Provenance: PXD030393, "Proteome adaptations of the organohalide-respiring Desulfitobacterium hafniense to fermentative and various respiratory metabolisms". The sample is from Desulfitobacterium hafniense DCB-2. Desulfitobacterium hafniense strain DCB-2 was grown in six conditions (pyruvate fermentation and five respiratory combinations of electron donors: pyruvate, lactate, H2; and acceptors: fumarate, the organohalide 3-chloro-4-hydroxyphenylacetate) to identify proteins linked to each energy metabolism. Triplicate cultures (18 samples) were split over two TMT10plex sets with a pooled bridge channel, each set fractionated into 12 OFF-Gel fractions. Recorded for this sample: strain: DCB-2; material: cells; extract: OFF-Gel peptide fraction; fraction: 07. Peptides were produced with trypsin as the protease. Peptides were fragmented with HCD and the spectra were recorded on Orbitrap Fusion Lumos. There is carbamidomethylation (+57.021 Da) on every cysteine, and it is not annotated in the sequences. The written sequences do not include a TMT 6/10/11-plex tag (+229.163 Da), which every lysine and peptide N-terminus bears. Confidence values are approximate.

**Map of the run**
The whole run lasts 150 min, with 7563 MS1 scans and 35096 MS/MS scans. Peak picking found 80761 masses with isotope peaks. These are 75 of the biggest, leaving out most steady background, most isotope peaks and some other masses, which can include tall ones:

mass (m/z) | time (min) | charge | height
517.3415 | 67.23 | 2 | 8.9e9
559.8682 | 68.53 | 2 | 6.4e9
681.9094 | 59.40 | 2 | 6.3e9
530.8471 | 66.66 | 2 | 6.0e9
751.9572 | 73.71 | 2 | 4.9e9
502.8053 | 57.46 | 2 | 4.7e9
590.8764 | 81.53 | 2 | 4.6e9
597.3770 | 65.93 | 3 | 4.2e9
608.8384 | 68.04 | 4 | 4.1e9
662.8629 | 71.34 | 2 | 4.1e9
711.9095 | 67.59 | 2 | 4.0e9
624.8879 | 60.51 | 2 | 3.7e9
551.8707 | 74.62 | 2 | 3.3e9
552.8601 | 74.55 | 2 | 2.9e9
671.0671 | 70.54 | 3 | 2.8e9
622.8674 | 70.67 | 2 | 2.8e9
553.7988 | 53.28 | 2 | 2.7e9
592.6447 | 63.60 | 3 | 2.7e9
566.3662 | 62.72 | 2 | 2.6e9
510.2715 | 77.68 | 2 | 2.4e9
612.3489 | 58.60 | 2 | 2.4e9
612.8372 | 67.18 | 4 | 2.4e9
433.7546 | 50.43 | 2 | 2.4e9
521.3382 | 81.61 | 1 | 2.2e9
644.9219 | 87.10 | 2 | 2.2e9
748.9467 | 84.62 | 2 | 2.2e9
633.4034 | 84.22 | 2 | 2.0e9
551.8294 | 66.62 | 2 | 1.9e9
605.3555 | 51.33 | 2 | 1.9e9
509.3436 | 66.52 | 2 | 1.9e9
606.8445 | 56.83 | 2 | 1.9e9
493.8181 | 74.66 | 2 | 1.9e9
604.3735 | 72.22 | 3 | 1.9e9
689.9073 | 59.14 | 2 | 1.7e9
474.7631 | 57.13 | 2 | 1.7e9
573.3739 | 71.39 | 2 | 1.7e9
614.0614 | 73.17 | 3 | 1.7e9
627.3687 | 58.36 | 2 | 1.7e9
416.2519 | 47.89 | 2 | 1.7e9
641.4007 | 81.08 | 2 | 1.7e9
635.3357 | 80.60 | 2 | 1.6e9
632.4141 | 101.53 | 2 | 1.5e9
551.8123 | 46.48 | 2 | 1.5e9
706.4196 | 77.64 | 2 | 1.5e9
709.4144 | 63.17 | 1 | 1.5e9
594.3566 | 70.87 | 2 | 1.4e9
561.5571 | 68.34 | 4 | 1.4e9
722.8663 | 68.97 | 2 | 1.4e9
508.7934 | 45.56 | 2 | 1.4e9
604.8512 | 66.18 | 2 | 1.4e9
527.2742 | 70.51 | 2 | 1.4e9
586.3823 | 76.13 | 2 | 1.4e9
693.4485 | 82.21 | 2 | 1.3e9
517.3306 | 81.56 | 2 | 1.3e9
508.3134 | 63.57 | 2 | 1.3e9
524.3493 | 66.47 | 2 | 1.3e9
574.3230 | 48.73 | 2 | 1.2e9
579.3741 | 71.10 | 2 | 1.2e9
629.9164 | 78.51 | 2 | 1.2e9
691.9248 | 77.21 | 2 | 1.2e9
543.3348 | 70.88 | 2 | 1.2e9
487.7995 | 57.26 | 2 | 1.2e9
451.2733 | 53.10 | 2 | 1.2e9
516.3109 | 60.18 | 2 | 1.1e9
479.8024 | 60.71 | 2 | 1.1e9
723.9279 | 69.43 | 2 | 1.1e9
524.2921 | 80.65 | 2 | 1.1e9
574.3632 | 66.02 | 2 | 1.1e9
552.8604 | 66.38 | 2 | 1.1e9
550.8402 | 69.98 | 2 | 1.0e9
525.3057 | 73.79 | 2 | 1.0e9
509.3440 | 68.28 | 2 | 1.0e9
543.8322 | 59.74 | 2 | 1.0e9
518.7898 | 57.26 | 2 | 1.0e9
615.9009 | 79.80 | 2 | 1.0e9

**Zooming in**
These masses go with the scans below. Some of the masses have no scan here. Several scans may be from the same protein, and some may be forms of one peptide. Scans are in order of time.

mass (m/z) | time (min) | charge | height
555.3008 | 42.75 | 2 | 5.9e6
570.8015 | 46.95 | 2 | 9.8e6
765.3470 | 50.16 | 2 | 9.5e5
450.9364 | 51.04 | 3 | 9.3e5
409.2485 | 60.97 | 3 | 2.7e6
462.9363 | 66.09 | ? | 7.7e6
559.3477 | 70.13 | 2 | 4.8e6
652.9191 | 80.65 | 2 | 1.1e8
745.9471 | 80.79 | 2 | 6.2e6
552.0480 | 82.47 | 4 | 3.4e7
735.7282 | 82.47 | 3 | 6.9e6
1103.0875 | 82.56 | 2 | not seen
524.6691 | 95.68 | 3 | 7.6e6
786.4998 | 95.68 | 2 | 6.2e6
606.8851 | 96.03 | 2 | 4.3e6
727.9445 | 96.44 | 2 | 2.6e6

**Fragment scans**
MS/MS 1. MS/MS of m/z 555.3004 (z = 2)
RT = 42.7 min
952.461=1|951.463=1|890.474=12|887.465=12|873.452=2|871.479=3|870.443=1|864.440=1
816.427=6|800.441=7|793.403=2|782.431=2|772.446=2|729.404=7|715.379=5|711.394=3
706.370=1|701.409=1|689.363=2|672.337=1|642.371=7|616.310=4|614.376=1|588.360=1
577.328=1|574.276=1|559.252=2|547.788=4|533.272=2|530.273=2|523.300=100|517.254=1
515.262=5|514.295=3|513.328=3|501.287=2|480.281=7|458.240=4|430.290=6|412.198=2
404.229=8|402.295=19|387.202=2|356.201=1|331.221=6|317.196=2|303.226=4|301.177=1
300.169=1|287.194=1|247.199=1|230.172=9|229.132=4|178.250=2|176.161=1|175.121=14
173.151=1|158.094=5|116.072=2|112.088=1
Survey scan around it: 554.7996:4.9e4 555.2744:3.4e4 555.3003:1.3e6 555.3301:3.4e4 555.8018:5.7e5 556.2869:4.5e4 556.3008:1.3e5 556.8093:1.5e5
Possible sequences:
- TVM(ox)ESAAR | 99%
Ions assigned: 523.300 -> precursor-CH4SO(2+); 402.295 -> a2; 175.121 -> y1; 230.172 -> whole tag; 404.229 -> y4; 642.371 -> b4-CH4SO; 729.404 -> b5-CH4SO; 800.441 -> b6-CH4SO; 331.221 -> b1; 430.290 -> b2; 515.262 -> y5-H2O; 715.379 -> y7-CH4SO; 158.094 -> y1-NH3; 229.132 -> y2-NH3; 303.226 -> a1; 616.310 -> y6-CH4SO; 513.328 -> b3-CH4SO; 871.479 -> b7-CH4SO; 533.272 -> y5; 387.202 -> y4-NH3; 793.403 -> b5; 317.196 -> y3; 300.169 -> y3-NH3; 864.440 -> b6; 706.370 -> b4; 112.088 -> imm. R-NH3; 577.328 -> b3

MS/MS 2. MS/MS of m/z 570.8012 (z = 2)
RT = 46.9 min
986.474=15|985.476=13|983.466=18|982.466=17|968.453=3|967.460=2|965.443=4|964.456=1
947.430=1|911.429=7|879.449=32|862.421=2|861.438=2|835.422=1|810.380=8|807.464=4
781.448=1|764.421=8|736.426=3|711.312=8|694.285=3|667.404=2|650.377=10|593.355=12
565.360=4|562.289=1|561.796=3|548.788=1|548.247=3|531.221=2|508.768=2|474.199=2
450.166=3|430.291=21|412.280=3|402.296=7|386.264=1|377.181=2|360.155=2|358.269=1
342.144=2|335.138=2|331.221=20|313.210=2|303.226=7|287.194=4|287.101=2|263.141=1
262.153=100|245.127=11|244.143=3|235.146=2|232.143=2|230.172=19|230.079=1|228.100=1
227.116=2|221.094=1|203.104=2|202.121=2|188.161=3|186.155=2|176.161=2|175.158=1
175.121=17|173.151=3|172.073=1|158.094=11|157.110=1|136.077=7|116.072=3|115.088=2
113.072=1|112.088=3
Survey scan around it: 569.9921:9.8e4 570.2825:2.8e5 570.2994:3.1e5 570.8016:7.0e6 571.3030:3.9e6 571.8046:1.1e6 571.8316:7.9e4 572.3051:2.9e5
Possible sequences:
- TVYGNDSR | 99%
Ions assigned: 262.153 -> y2; 879.449 -> b6; 430.291 -> b2; 331.221 -> b1; 230.172 -> whole tag; 175.121 -> y1; 593.355 -> b3; 158.094 -> y1-NH3; 245.127 -> y2-NH3; 650.377 -> b4; 810.380 -> y7; 764.421 -> b5; 711.312 -> y6; 303.226 -> a1; 136.077 -> imm. Y; 402.296 -> a2; 565.360 -> a3; 244.143 -> y2-H2O; 548.247 -> y5; 736.426 -> a5; 450.166 -> internal YGND; 112.088 -> imm. R-NH3; 561.796 -> precursor-H2O(2+); 694.285 -> y6-NH3; 412.280 -> b2-H2O; 862.421 -> b6-NH3; 360.155 -> y3-NH3; 235.146 -> internal VY-CO; 474.199 -> y4-NH3; 531.221 -> y5-NH3; 861.438 -> b6-H2O; 335.138 -> internal YGN; 287.101 -> internal GND; 377.181 -> y3; 230.079 -> internal ND; 562.289 -> precursor-NH3(2+); 263.141 -> internal VY; 157.110 -> y1-H2O; 221.094 -> internal YG; 172.073 -> internal GN

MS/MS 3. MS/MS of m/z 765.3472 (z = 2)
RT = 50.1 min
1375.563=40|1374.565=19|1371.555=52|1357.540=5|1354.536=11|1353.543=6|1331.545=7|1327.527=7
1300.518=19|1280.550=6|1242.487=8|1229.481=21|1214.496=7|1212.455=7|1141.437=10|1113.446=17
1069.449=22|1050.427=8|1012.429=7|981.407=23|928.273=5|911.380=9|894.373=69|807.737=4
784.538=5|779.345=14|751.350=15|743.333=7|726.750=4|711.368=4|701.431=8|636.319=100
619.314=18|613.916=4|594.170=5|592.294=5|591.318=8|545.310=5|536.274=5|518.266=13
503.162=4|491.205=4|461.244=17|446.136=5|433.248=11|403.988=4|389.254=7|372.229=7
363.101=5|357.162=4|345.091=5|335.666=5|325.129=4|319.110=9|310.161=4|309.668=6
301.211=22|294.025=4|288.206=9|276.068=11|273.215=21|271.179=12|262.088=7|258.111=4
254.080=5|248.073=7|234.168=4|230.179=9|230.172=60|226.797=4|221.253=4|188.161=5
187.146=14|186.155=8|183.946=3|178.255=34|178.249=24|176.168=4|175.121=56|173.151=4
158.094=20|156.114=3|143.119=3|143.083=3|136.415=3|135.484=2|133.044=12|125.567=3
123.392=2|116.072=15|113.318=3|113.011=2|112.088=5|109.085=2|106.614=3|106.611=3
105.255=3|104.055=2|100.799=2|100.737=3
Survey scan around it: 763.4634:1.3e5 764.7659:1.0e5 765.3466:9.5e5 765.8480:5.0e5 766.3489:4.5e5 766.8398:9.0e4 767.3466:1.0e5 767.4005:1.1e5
Possible sequences:
- ACGTCDSCTLR | 99%
Ions assigned: 636.319 -> y5; 894.373 -> b6; 230.172 -> whole tag; 175.121 -> y1; 981.407 -> b7; 301.211 -> b1; 1069.449 -> y9; 1229.481 -> y10; 273.215 -> a1; 158.094 -> y1-NH3; 619.314 -> b4; 461.244 -> b2; 1113.446 -> a8; 751.350 -> y6; 779.345 -> b5; 518.266 -> b3; 271.179 -> y2-NH3; 133.044 -> imm. C(cam); 433.248 -> a2; 276.068 -> internal CD; 1141.437 -> b8; 288.206 -> y2; 319.110 -> internal CGT; 911.380 -> y7; 591.318 -> a4; 1242.487 -> b9; 389.254 -> y3; 1212.455 -> y10-NH3; 1012.429 -> y8; 262.088 -> internal TC; 1214.496 -> a9; 248.073 -> internal SC; 372.229 -> y3-NH3; 112.088 -> imm. R-NH3; 363.101 -> internal CDS; 345.091 -> internal CDS-H2O

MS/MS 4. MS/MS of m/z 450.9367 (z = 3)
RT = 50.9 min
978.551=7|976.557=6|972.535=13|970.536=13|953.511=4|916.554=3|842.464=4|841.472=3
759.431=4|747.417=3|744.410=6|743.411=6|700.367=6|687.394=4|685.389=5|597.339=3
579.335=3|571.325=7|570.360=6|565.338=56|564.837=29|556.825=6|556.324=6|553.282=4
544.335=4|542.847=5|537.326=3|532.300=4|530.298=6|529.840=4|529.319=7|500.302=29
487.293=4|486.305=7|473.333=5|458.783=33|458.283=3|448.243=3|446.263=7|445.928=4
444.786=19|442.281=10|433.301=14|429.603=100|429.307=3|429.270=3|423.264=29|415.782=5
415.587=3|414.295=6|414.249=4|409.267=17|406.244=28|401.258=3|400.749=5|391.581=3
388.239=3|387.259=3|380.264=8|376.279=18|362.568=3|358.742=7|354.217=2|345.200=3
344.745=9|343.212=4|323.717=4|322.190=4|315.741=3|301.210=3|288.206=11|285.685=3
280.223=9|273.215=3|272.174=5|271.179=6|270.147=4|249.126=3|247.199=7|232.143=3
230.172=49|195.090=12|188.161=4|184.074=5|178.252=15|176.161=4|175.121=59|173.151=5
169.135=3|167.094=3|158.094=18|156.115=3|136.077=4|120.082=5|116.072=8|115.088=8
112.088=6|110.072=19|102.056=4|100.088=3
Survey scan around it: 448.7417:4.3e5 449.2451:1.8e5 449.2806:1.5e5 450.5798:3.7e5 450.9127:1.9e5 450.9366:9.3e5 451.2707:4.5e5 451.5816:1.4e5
Possible sequences:
- KEEAM(ox)LR | 55%
Ions assigned: 429.603 -> precursor-CH4SO(3+); 175.121 -> y1; 230.172 -> whole tag; 458.783 -> b4(2+); 423.264 -> b3(2+); 158.094 -> y1-NH3; 288.206 -> y2; 442.281 -> y4-CH4SO; 571.325 -> y5-CH4SO; 358.742 -> b2(2+); 112.088 -> imm. R-NH3; 700.367 -> y6-CH4SO; 271.179 -> y2-NH3; 532.300 -> b5(2+); 102.056 -> imm. E; 916.554 -> b4

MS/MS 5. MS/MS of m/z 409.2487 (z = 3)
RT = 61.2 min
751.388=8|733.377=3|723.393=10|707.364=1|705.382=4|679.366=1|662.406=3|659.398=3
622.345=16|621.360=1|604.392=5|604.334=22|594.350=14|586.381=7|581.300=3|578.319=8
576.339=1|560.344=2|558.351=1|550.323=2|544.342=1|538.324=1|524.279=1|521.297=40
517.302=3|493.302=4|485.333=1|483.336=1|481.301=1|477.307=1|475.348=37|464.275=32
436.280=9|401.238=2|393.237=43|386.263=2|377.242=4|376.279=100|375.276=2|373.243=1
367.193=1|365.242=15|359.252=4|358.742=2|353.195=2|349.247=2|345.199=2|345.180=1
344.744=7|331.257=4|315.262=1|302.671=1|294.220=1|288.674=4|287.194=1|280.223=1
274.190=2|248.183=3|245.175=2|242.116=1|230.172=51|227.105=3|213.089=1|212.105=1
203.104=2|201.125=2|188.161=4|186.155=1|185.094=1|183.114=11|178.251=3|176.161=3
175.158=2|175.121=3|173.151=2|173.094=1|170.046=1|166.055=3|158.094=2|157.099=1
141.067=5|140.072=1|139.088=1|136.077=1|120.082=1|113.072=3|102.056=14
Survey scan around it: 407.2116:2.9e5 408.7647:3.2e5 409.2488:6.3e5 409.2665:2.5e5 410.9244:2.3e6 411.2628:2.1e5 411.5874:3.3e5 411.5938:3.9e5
Possible sequences:
- YAGTEVK | 98%
Ions assigned: 376.279 -> y1; 230.172 -> whole tag; 393.237 -> b1; 521.297 -> b3; 475.348 -> y2; 464.275 -> b2; 604.334 -> b4-H2O; 622.345 -> b4; 365.242 -> a1; 594.350 -> a4; 102.056 -> imm. E; 723.393 -> a5; 436.280 -> a2; 751.388 -> b5; 586.381 -> y3-H2O; 604.392 -> y3; 493.302 -> a3; 359.252 -> y1-NH3; 733.377 -> b5-H2O; 136.077 -> imm. Y

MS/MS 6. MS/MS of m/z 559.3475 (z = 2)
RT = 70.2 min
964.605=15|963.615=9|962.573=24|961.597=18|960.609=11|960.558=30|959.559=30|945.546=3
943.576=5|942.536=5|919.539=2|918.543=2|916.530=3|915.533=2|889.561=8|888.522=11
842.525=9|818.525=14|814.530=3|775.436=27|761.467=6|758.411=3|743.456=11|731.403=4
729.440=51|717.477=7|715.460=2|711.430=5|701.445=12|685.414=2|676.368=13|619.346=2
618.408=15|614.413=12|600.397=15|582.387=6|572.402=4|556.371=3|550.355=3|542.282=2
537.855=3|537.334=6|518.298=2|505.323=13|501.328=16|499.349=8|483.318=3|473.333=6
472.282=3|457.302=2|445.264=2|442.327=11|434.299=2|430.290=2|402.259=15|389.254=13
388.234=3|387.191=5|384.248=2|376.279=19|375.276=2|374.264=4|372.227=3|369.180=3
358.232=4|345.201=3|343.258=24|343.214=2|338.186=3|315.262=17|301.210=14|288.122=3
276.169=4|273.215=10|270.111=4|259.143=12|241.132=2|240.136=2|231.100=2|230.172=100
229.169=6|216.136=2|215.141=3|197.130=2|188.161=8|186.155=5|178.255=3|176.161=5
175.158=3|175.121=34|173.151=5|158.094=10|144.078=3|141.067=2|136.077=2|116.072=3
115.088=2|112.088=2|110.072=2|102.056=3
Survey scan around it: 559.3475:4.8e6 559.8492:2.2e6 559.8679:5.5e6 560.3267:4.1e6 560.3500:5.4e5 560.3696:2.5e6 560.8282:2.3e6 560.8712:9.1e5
Possible sequences:
- IVGTEITR | 99%
Ions assigned: 230.172 -> whole tag; 729.440 -> b5; 175.121 -> y1; 775.436 -> y7; 343.258 -> b1; 315.262 -> a1; 600.397 -> b4; 389.254 -> y3; 676.368 -> y6; 259.143 -> y2-NH3; 701.445 -> a5; 442.327 -> b2; 158.094 -> y1-NH3; 842.525 -> b6; 499.349 -> b3; 582.387 -> b4-H2O; 711.430 -> b5-H2O; 943.576 -> b7; 387.191 -> internal VGTE; 276.169 -> y2; 270.111 -> internal GTE-H2O; 572.402 -> a4; 102.056 -> imm. E; 288.122 -> internal GTE; 372.227 -> y3-NH3; 758.411 -> y7-NH3; 814.530 -> a6; 518.298 -> y4; 112.088 -> imm. R-NH3; 619.346 -> y5

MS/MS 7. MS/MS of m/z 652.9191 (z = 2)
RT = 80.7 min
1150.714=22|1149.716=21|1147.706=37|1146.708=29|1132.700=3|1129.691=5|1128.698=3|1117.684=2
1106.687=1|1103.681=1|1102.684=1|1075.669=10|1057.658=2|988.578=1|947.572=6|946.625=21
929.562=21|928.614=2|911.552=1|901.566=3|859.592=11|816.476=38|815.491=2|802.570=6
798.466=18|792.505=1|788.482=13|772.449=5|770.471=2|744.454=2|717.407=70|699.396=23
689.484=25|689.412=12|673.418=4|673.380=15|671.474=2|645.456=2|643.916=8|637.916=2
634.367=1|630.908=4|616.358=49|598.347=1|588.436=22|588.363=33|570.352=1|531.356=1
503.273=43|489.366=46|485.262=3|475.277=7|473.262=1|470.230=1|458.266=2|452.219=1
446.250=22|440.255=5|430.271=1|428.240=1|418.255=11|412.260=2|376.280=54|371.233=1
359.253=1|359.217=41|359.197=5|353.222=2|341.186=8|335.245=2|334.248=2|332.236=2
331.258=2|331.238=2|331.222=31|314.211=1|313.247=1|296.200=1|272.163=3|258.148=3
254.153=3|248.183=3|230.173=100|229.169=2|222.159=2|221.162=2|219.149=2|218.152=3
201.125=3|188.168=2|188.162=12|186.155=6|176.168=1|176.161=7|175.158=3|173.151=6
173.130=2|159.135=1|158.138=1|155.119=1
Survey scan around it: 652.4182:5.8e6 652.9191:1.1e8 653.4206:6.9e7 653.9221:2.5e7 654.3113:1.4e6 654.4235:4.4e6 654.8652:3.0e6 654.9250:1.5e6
Possible sequences:
- ESGLTVLK | 99%
Ions assigned: 230.173 -> whole tag; 717.407 -> b5; 376.280 -> y1; 616.358 -> b4; 489.366 -> y2; 503.273 -> b3; 359.217 -> b1; 816.476 -> b6; 588.363 -> a4; 331.222 -> a1; 689.484 -> y4; 699.396 -> b5-H2O; 588.436 -> y3; 446.250 -> b2; 929.562 -> b7; 946.625 -> y7; 798.466 -> b6-H2O; 788.482 -> a6; 689.412 -> a5; 418.255 -> a2; 859.592 -> y6; 643.916 -> precursor-H2O(2+); 475.277 -> a3; 802.570 -> y5; 359.197 -> internal SGLT; 901.566 -> a7; 272.163 -> internal GLT; 258.148 -> internal SGL; 254.153 -> internal GLT-H2O; 201.125 -> internal TV; 485.262 -> b3-H2O; 173.130 -> internal TV-CO; 928.614 -> y7-H2O; 671.474 -> y4-H2O; 911.552 -> b7-H2O; 359.253 -> y1-NH3; 296.200 -> internal LTV-H2O; 314.211 -> internal LTV; 598.347 -> b4-H2O; 371.233 -> internal GLTV; 428.240 -> b2-H2O

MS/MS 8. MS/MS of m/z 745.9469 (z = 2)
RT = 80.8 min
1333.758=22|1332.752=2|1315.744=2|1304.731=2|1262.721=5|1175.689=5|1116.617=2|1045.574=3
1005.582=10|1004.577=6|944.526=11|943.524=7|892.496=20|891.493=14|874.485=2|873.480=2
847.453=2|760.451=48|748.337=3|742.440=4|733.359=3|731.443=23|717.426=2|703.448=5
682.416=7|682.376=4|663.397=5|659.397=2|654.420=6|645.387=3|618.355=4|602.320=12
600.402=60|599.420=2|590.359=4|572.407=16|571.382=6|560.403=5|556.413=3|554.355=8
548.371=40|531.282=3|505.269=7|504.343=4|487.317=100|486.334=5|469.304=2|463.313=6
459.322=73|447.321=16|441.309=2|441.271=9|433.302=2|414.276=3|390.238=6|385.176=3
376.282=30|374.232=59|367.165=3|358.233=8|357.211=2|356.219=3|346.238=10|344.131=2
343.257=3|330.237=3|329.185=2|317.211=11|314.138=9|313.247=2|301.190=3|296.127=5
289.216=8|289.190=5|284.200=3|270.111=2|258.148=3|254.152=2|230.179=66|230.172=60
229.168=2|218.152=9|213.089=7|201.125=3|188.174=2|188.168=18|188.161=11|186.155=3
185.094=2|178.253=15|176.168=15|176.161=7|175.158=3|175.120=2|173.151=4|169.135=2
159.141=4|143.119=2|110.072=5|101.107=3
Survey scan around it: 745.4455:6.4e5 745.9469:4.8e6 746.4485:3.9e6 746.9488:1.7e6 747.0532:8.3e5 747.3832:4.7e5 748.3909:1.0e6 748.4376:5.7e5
Possible sequences:
- SGIIMPDTAK | 99%
Ions assigned: 487.317 -> b3; 459.322 -> a3; 230.172 -> whole tag; 600.402 -> b4; 374.232 -> b2; 760.451 -> y5; 548.371 -> y3; 376.282 -> y1; 731.443 -> b5; 572.407 -> a4; 447.321 -> y2; 891.493 -> y6; 317.211 -> b1; 346.238 -> a2; 314.138 -> internal PDT; 289.216 -> a1; 943.524 -> b7; 213.089 -> internal PD; 1004.577 -> y7; 663.397 -> y4; 703.448 -> a5; 296.127 -> internal PDT-H2O; 742.440 -> y5-H2O; 356.219 -> b2-H2O; 385.176 -> internal PDTA; 645.387 -> y4-H2O; 284.200 -> internal GII; 185.094 -> internal PD-CO; 469.304 -> b3-H2O; 344.131 -> internal MPD; 873.480 -> y6-H2O

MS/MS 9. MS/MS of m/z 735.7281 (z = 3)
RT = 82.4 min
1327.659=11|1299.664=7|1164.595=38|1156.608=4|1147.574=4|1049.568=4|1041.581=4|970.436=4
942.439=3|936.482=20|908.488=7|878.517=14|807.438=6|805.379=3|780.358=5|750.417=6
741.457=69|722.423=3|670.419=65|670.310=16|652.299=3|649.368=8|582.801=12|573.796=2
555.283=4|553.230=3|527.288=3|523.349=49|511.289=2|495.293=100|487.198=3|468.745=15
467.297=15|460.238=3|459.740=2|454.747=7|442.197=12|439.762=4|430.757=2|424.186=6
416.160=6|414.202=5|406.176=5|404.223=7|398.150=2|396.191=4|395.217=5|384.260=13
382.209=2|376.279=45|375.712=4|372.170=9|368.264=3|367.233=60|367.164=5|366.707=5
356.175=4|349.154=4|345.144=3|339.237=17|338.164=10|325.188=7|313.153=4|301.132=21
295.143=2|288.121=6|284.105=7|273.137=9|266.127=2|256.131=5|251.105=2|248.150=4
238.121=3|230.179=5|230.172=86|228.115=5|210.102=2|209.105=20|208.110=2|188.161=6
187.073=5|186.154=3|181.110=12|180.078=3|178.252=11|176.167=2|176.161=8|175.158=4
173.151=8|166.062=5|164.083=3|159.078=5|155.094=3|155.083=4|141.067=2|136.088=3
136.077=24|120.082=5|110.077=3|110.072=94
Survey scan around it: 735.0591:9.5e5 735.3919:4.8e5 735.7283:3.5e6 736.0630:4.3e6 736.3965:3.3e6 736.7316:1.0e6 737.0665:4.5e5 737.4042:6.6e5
Possible sequences:
- HQPGTGEIDYHAFFK | 99%
Ions assigned: 495.293 -> b2; 110.072 -> imm. H; 230.172 -> whole tag; 741.457 -> y4; 670.419 -> y3; 367.233 -> b1; 523.349 -> y2; 376.279 -> y1; 1164.595 -> b9; 136.077 -> imm. Y; 301.132 -> internal YH; 936.482 -> b7; 209.105 -> internal HA; 339.237 -> a1; 468.745 -> b7(2+); 467.297 -> a2; 878.517 -> y5; 582.801 -> b9(2+); 442.197 -> internal PGTGE; 181.110 -> internal HA-CO; 1327.659 -> b10; 372.170 -> internal YHA; 273.137 -> internal YH-CO; 649.368 -> b4; 908.488 -> a7; 325.188 -> b4(2+); 404.223 -> b6(2+); 1299.664 -> a10; 416.160 -> internal DYH; 807.438 -> b6; 750.417 -> b5; 288.121 -> internal TGE; 120.082 -> imm. F; 187.073 -> internal GE; 366.707 -> b5-H2O(2+); 395.217 -> b6-H2O(2+); 159.078 -> internal GT; 256.131 -> internal PGT; 375.712 -> b5(2+); 356.175 -> internal HAF; 1041.581 -> y6; 439.762 -> y5(2+); 1147.574 -> b9-NH3; 1049.568 -> b8; 313.153 -> internal PGTG; 1156.608 -> y7; 248.150 -> b2(2+); 155.083 -> internal PG; 555.283 -> internal PGTGEI; 238.121 -> internal PGT-H2O; 722.423 -> a5; 487.198 -> internal DYHA; 345.144 -> internal GTGE; 459.740 -> b7-H2O(2+); 573.796 -> b9-H2O(2+); 141.067 -> internal GT-H2O

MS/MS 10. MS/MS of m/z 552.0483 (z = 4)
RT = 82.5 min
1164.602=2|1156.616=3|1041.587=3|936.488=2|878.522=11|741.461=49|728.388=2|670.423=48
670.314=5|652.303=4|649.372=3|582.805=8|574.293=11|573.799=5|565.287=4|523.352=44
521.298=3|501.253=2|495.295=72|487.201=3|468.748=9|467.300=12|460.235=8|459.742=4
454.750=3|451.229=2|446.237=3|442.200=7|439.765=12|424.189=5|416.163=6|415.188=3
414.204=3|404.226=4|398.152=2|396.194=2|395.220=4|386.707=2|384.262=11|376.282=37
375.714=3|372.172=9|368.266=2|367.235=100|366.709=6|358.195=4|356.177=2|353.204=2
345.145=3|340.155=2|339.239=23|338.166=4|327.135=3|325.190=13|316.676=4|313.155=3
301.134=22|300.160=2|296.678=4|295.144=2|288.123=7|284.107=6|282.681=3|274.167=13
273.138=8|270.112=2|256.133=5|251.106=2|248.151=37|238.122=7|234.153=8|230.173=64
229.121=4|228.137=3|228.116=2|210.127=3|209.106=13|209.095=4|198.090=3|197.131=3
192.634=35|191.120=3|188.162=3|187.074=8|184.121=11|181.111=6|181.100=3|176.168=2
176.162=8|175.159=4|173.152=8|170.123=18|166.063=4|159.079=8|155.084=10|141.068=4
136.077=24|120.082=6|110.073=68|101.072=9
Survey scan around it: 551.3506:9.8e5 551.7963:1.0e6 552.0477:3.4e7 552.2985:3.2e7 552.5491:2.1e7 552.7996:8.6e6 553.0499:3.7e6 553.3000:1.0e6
Same neutral mass as scan 9, in a different charge state and at about the same time. Recurring here: that scan's y1, y2, y3, y4, y5, y5(2+), y6 and y7.
Possible sequences:
- HQPGTGEIDYHAFFK | 99%
Ions assigned: 367.235 -> b1; 495.295 -> b2; 110.073 -> imm. H; 230.173 -> whole tag; 741.461 -> y4; 670.423 -> y3; 523.352 -> y2; 376.282 -> y1; 248.151 -> b2(2+); 136.077 -> imm. Y; 339.239 -> a1; 301.134 -> internal YH; 209.106 -> internal HA; 325.190 -> b4(2+); 439.765 -> y5(2+); 467.300 -> a2; 184.121 -> b1(2+); 574.293 -> b9-NH3(2+); 878.522 -> y5; 155.084 -> internal PG; 101.072 -> imm. Q; 372.172 -> internal YHA; 468.748 -> b7(2+); 159.079 -> internal GT; 187.074 -> internal GE; 273.138 -> internal YH-CO; 460.235 -> b7-NH3(2+); 582.805 -> b9(2+); 442.200 -> internal PGTGE; 288.123 -> internal TGE; 238.122 -> internal PGT-H2O; 181.111 -> internal HA-CO; 120.082 -> imm. F; 416.163 -> internal DYH; 366.709 -> b5-H2O(2+); 256.133 -> internal PGT; 573.799 -> b9-H2O(2+); 459.742 -> b7-H2O(2+); 141.068 -> internal GT-H2O; 395.220 -> b6-H2O(2+); 229.121 -> internal ID; 316.676 -> b4-NH3(2+); 296.678 -> b3(2+); 404.226 -> b6(2+); 649.372 -> b4; 1041.587 -> y6; 521.298 -> y6(2+); 1156.616 -> y7; 415.188 -> internal GEID; 487.201 -> internal DYHA; 345.145 -> internal GTGE; 313.155 -> internal PGTG; 375.714 -> b5(2+); 728.388 -> y10(2+); 936.488 -> b7; 270.112 -> internal TGE-H2O; 1164.602 -> b9; 356.177 -> internal HAF; 300.160 -> internal GEI

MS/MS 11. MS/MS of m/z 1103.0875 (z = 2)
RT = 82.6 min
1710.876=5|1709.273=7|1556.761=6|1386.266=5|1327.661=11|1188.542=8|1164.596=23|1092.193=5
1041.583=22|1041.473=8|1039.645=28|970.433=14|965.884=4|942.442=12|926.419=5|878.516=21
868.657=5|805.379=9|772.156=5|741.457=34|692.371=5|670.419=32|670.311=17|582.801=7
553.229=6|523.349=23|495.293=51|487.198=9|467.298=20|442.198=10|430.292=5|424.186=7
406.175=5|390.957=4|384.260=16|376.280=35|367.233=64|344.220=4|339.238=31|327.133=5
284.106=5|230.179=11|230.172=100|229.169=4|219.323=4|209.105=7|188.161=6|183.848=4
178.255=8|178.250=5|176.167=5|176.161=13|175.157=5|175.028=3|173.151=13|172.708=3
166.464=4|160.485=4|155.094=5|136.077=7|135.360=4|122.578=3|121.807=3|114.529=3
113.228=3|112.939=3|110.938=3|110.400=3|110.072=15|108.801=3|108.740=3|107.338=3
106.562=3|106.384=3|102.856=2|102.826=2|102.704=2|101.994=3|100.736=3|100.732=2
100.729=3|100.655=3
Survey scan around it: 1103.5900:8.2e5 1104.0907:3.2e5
The same neutral mass as scan 9, at another charge and at about the same time. The peaks in common include that scan's b9(2+), b10, y1, y2, y3, y4, y5 and y6.
Possible sequences:
- HQPGTGEIDYHAFFK | 99%
Ions assigned: 230.172 -> whole tag; 367.233 -> b1; 495.293 -> b2; 376.280 -> y1; 741.457 -> y4; 670.419 -> y3; 339.238 -> a1; 1164.596 -> b9; 523.349 -> y2; 1041.583 -> y6; 878.516 -> y5; 467.298 -> a2; 110.072 -> imm. H; 1327.661 -> b10; 442.198 -> internal PGTGE; 487.198 -> internal DYHA; 582.801 -> b9(2+); 209.105 -> internal HA; 136.077 -> imm. Y; 1710.876 -> y13

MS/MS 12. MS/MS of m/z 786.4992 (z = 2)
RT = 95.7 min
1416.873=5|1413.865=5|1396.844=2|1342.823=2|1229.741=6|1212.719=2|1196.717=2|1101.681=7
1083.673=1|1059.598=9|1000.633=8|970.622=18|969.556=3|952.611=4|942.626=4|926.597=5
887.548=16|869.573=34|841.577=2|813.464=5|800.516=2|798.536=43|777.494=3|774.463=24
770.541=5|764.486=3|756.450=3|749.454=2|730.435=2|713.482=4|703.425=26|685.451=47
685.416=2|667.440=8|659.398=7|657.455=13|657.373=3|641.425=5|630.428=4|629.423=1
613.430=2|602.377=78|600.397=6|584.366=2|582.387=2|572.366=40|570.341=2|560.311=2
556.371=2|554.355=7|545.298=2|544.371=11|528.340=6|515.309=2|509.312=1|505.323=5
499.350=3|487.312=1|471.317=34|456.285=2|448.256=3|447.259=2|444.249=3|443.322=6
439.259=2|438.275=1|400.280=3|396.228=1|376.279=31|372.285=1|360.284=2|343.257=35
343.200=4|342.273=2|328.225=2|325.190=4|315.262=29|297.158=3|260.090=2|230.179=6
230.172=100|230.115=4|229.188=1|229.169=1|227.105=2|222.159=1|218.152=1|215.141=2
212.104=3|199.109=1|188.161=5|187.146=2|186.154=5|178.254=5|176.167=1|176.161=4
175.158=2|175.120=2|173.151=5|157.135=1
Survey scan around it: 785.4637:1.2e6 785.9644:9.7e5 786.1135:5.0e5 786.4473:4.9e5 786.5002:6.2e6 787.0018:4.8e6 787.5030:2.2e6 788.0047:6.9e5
Possible sequences:
- IQTLLATPEK | 99%
Ions assigned: 230.172 -> whole tag; 602.377 -> y3; 685.451 -> b4; 798.536 -> b5; 572.366 -> b3; 343.257 -> b1; 471.317 -> b2; 869.573 -> b6; 376.279 -> y1; 315.262 -> a1; 703.425 -> y4; 774.463 -> y5; 970.622 -> b7; 887.548 -> y6; 657.455 -> a4; 544.371 -> a3; 1000.633 -> y7; 667.440 -> b4-H2O; 554.355 -> b3-H2O; 1101.681 -> y8; 1229.741 -> y9; 443.322 -> a2; 505.323 -> y2; 770.541 -> a5; 230.115 -> internal QT; 942.626 -> a7; 952.611 -> b7-H2O; 343.200 -> internal QTL; 325.190 -> internal QTL-H2O; 777.494 -> precursor-H2O(2+); 212.104 -> internal QT-H2O; 756.450 -> y5-H2O; 328.225 -> internal TLL; 1196.717 -> b9; 841.577 -> a6; 1212.719 -> y9-NH3; 584.366 -> y3-H2O; 227.105 -> internal PE; 187.146 -> internal TL-CO; 685.416 -> y4-H2O; 456.285 -> internal QTLL; 215.141 -> internal TL; 1083.673 -> y8-H2O; 487.312 -> y2-H2O; 199.109 -> internal TP

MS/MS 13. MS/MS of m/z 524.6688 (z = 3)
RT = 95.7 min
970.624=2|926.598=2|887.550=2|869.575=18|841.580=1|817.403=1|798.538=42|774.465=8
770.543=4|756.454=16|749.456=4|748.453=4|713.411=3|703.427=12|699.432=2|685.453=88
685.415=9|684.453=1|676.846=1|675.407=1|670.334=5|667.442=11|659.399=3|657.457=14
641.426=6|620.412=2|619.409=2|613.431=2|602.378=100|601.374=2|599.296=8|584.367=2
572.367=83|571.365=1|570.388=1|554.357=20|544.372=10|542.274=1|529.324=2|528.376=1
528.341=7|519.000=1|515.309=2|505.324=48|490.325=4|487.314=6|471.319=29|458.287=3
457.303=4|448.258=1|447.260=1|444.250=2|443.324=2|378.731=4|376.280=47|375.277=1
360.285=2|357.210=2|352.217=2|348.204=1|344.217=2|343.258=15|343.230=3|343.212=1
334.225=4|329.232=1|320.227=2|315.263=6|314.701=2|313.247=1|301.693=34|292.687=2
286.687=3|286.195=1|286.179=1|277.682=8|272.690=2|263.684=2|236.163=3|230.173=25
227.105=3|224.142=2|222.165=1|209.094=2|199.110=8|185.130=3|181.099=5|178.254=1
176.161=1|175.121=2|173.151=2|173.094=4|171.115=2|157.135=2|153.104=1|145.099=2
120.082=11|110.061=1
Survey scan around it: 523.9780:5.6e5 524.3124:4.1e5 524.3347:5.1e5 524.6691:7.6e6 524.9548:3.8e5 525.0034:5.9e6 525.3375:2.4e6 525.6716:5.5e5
Same neutral mass as scan 12, at another charge and at about the same time. The peaks in common include that scan's b6, b7, y1, y2, y3, y4, y5 and y6.
Possible sequences:
- IQTLLATPEK | 99%
Ions assigned: 602.378 -> y3; 685.453 -> b4; 572.367 -> b3; 505.324 -> y2; 376.280 -> y1; 798.538 -> b5; 301.693 -> y3(2+); 471.319 -> b2; 230.173 -> whole tag; 554.357 -> b3-H2O; 869.575 -> b6; 756.454 -> y5-H2O; 343.258 -> b1; 657.457 -> a4; 703.427 -> y4; 667.442 -> b4-H2O; 544.372 -> a3; 685.415 -> y4-H2O; 199.110 -> internal TP; 774.465 -> y5; 487.314 -> y2-H2O; 315.263 -> a1; 181.099 -> internal TP-H2O; 173.094 -> internal AT; 770.543 -> a5; 378.731 -> y5-H2O(2+); 227.105 -> internal PE; 185.130 -> internal LA; 352.217 -> y4(2+); 209.094 -> internal PE-H2O; 145.099 -> internal AT-CO; 157.135 -> internal LA-CO; 970.624 -> b7; 584.367 -> y3-H2O; 171.115 -> internal TP-CO; 887.550 -> y6; 443.324 -> a2; 292.687 -> y3-H2O(2+); 286.179 -> internal LAT; 841.580 -> a6; 343.212 -> y4-H2O(2+)

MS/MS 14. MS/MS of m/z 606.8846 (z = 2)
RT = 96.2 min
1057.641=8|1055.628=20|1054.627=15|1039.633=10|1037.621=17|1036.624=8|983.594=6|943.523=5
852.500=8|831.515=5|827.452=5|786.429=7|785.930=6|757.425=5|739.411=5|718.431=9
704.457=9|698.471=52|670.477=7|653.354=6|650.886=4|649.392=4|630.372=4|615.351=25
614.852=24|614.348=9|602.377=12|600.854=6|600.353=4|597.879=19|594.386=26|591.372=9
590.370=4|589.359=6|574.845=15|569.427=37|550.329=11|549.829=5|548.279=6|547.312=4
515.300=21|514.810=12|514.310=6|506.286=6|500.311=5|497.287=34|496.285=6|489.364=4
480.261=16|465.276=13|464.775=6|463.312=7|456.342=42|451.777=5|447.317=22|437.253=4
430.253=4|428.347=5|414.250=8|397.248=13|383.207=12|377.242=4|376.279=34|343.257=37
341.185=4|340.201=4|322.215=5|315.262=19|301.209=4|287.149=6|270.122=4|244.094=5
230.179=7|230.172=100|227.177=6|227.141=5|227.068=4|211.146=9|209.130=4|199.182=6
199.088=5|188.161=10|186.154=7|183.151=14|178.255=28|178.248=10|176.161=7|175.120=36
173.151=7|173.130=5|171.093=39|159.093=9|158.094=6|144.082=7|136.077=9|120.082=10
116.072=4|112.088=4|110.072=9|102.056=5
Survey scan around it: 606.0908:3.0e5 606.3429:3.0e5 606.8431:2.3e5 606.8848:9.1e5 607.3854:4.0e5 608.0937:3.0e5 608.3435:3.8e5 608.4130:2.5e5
Possible sequences:
- LLLEP(ox)LNR | 45%
Ions assigned: 230.172 -> whole tag; 698.471 -> b4; 456.342 -> b2; 343.257 -> b1; 569.427 -> b3; 175.120 -> y1; 497.287 -> y4-H2O; 515.300 -> y4; 597.879 -> precursor-H2O(2+); 315.262 -> a1; 852.500 -> y7-H2O; 670.477 -> a4; 158.094 -> y1-NH3; 739.411 -> y6-H2O; 428.347 -> a2; 102.056 -> imm. E; 757.425 -> y6; 112.088 -> imm. R-NH3; 341.185 -> internal P(ox)LN

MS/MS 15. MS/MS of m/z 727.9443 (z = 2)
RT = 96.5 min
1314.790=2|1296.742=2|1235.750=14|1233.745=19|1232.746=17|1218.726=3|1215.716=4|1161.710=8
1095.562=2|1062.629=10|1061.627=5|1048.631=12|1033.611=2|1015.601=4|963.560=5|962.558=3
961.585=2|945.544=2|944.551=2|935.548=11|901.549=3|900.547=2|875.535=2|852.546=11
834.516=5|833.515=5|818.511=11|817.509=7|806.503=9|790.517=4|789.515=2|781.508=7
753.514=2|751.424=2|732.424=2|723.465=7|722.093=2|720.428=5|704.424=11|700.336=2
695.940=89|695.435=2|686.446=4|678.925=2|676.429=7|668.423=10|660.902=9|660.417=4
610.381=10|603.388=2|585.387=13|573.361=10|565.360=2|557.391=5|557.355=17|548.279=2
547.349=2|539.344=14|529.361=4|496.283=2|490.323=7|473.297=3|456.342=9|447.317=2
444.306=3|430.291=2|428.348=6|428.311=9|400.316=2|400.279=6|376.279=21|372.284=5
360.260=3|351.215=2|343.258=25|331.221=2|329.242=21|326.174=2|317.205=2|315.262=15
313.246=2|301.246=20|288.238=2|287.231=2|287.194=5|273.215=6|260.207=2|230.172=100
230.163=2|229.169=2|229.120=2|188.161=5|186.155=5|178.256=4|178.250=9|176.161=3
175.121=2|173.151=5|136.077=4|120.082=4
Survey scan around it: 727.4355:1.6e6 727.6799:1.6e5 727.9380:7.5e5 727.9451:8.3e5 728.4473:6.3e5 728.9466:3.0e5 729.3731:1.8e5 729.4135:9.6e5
Possible sequences:
- LIEM(ox)LAYK | 99%
Ions assigned: 230.172 -> whole tag; 343.258 -> b1; 376.279 -> y1; 315.262 -> a1; 539.344 -> y2; 585.387 -> b3; 1048.631 -> y7-CH4SO; 935.548 -> y6-CH4SO; 852.546 -> b6-CH4SO; 704.424 -> a4; 610.381 -> y3; 668.423 -> b4-CH4SO; 456.342 -> b2; 806.503 -> y5-CH4SO; 781.508 -> b5-CH4SO; 723.465 -> y4; 428.348 -> a2; 557.391 -> a3; 136.077 -> imm. Y; 732.424 -> b4

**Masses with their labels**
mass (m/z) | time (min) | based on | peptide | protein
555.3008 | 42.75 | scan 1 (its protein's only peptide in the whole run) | TVM(ox)ESAAR | Aldehyde dehydrogenase (B8FSK4) (rests on one peptide)
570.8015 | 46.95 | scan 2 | TVYGNDSR | NAD-dependent epimerase/dehydratase (B8FVR4)
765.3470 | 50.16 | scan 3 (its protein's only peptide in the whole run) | ACGTCDSCTLR | queC (or a close relative) (rests on one peptide)
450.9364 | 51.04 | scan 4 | KEEAM(ox)LR (uncertain) | Amidohydrolase 2 (B8FQI4), if the peptide is right
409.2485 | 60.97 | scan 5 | YAGTEVK | groES
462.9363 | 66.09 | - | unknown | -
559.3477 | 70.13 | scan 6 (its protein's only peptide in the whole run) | IVGTEITR | Formamidopyrimidine-DNA glycosylase (B8G1A8) (rests on one peptide)
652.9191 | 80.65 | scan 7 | ESGLTVLK | Flavin reductase like domain-containing protein (B8FV63)
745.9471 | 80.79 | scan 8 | SGIIMPDTAK | groES
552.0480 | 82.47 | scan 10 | HQPGTGEIDYHAFFK | Hydroxypyruvate isomerase (B8G117)
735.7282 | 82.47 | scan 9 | HQPGTGEIDYHAFFK | Hydroxypyruvate isomerase (B8G117)
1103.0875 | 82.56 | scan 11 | HQPGTGEIDYHAFFK | Hydroxypyruvate isomerase (B8G117)
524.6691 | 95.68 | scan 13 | IQTLLATPEK | Nucleotidyl transferase AbiEii/AbiGii toxin family protein (B8FXQ0)
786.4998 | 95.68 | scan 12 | IQTLLATPEK | Nucleotidyl transferase AbiEii/AbiGii toxin family protein (B8FXQ0)
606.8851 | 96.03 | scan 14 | LLLEP(ox)LNR (only a guess) | Hydroxypyruvate isomerase (B8G117), if the peptide is right
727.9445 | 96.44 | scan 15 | LIEM(ox)LAYK | Nucleotidyl transferase AbiEii/AbiGii toxin family protein (B8FXQ0)

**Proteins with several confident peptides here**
- Scans 5 and 8: 2 peptides of Co-chaperonin GroES (groES, B8FNT6). These scans cover residues 23-32 and 69-75 of its 94 residues.
- Scans 12, 13 and 15: 2 peptides of Nucleotidyl transferase AbiEii/AbiGii toxin family protein (Dhaf_4654, B8FXQ0). These scans cover residues 229-246 of its 335 residues.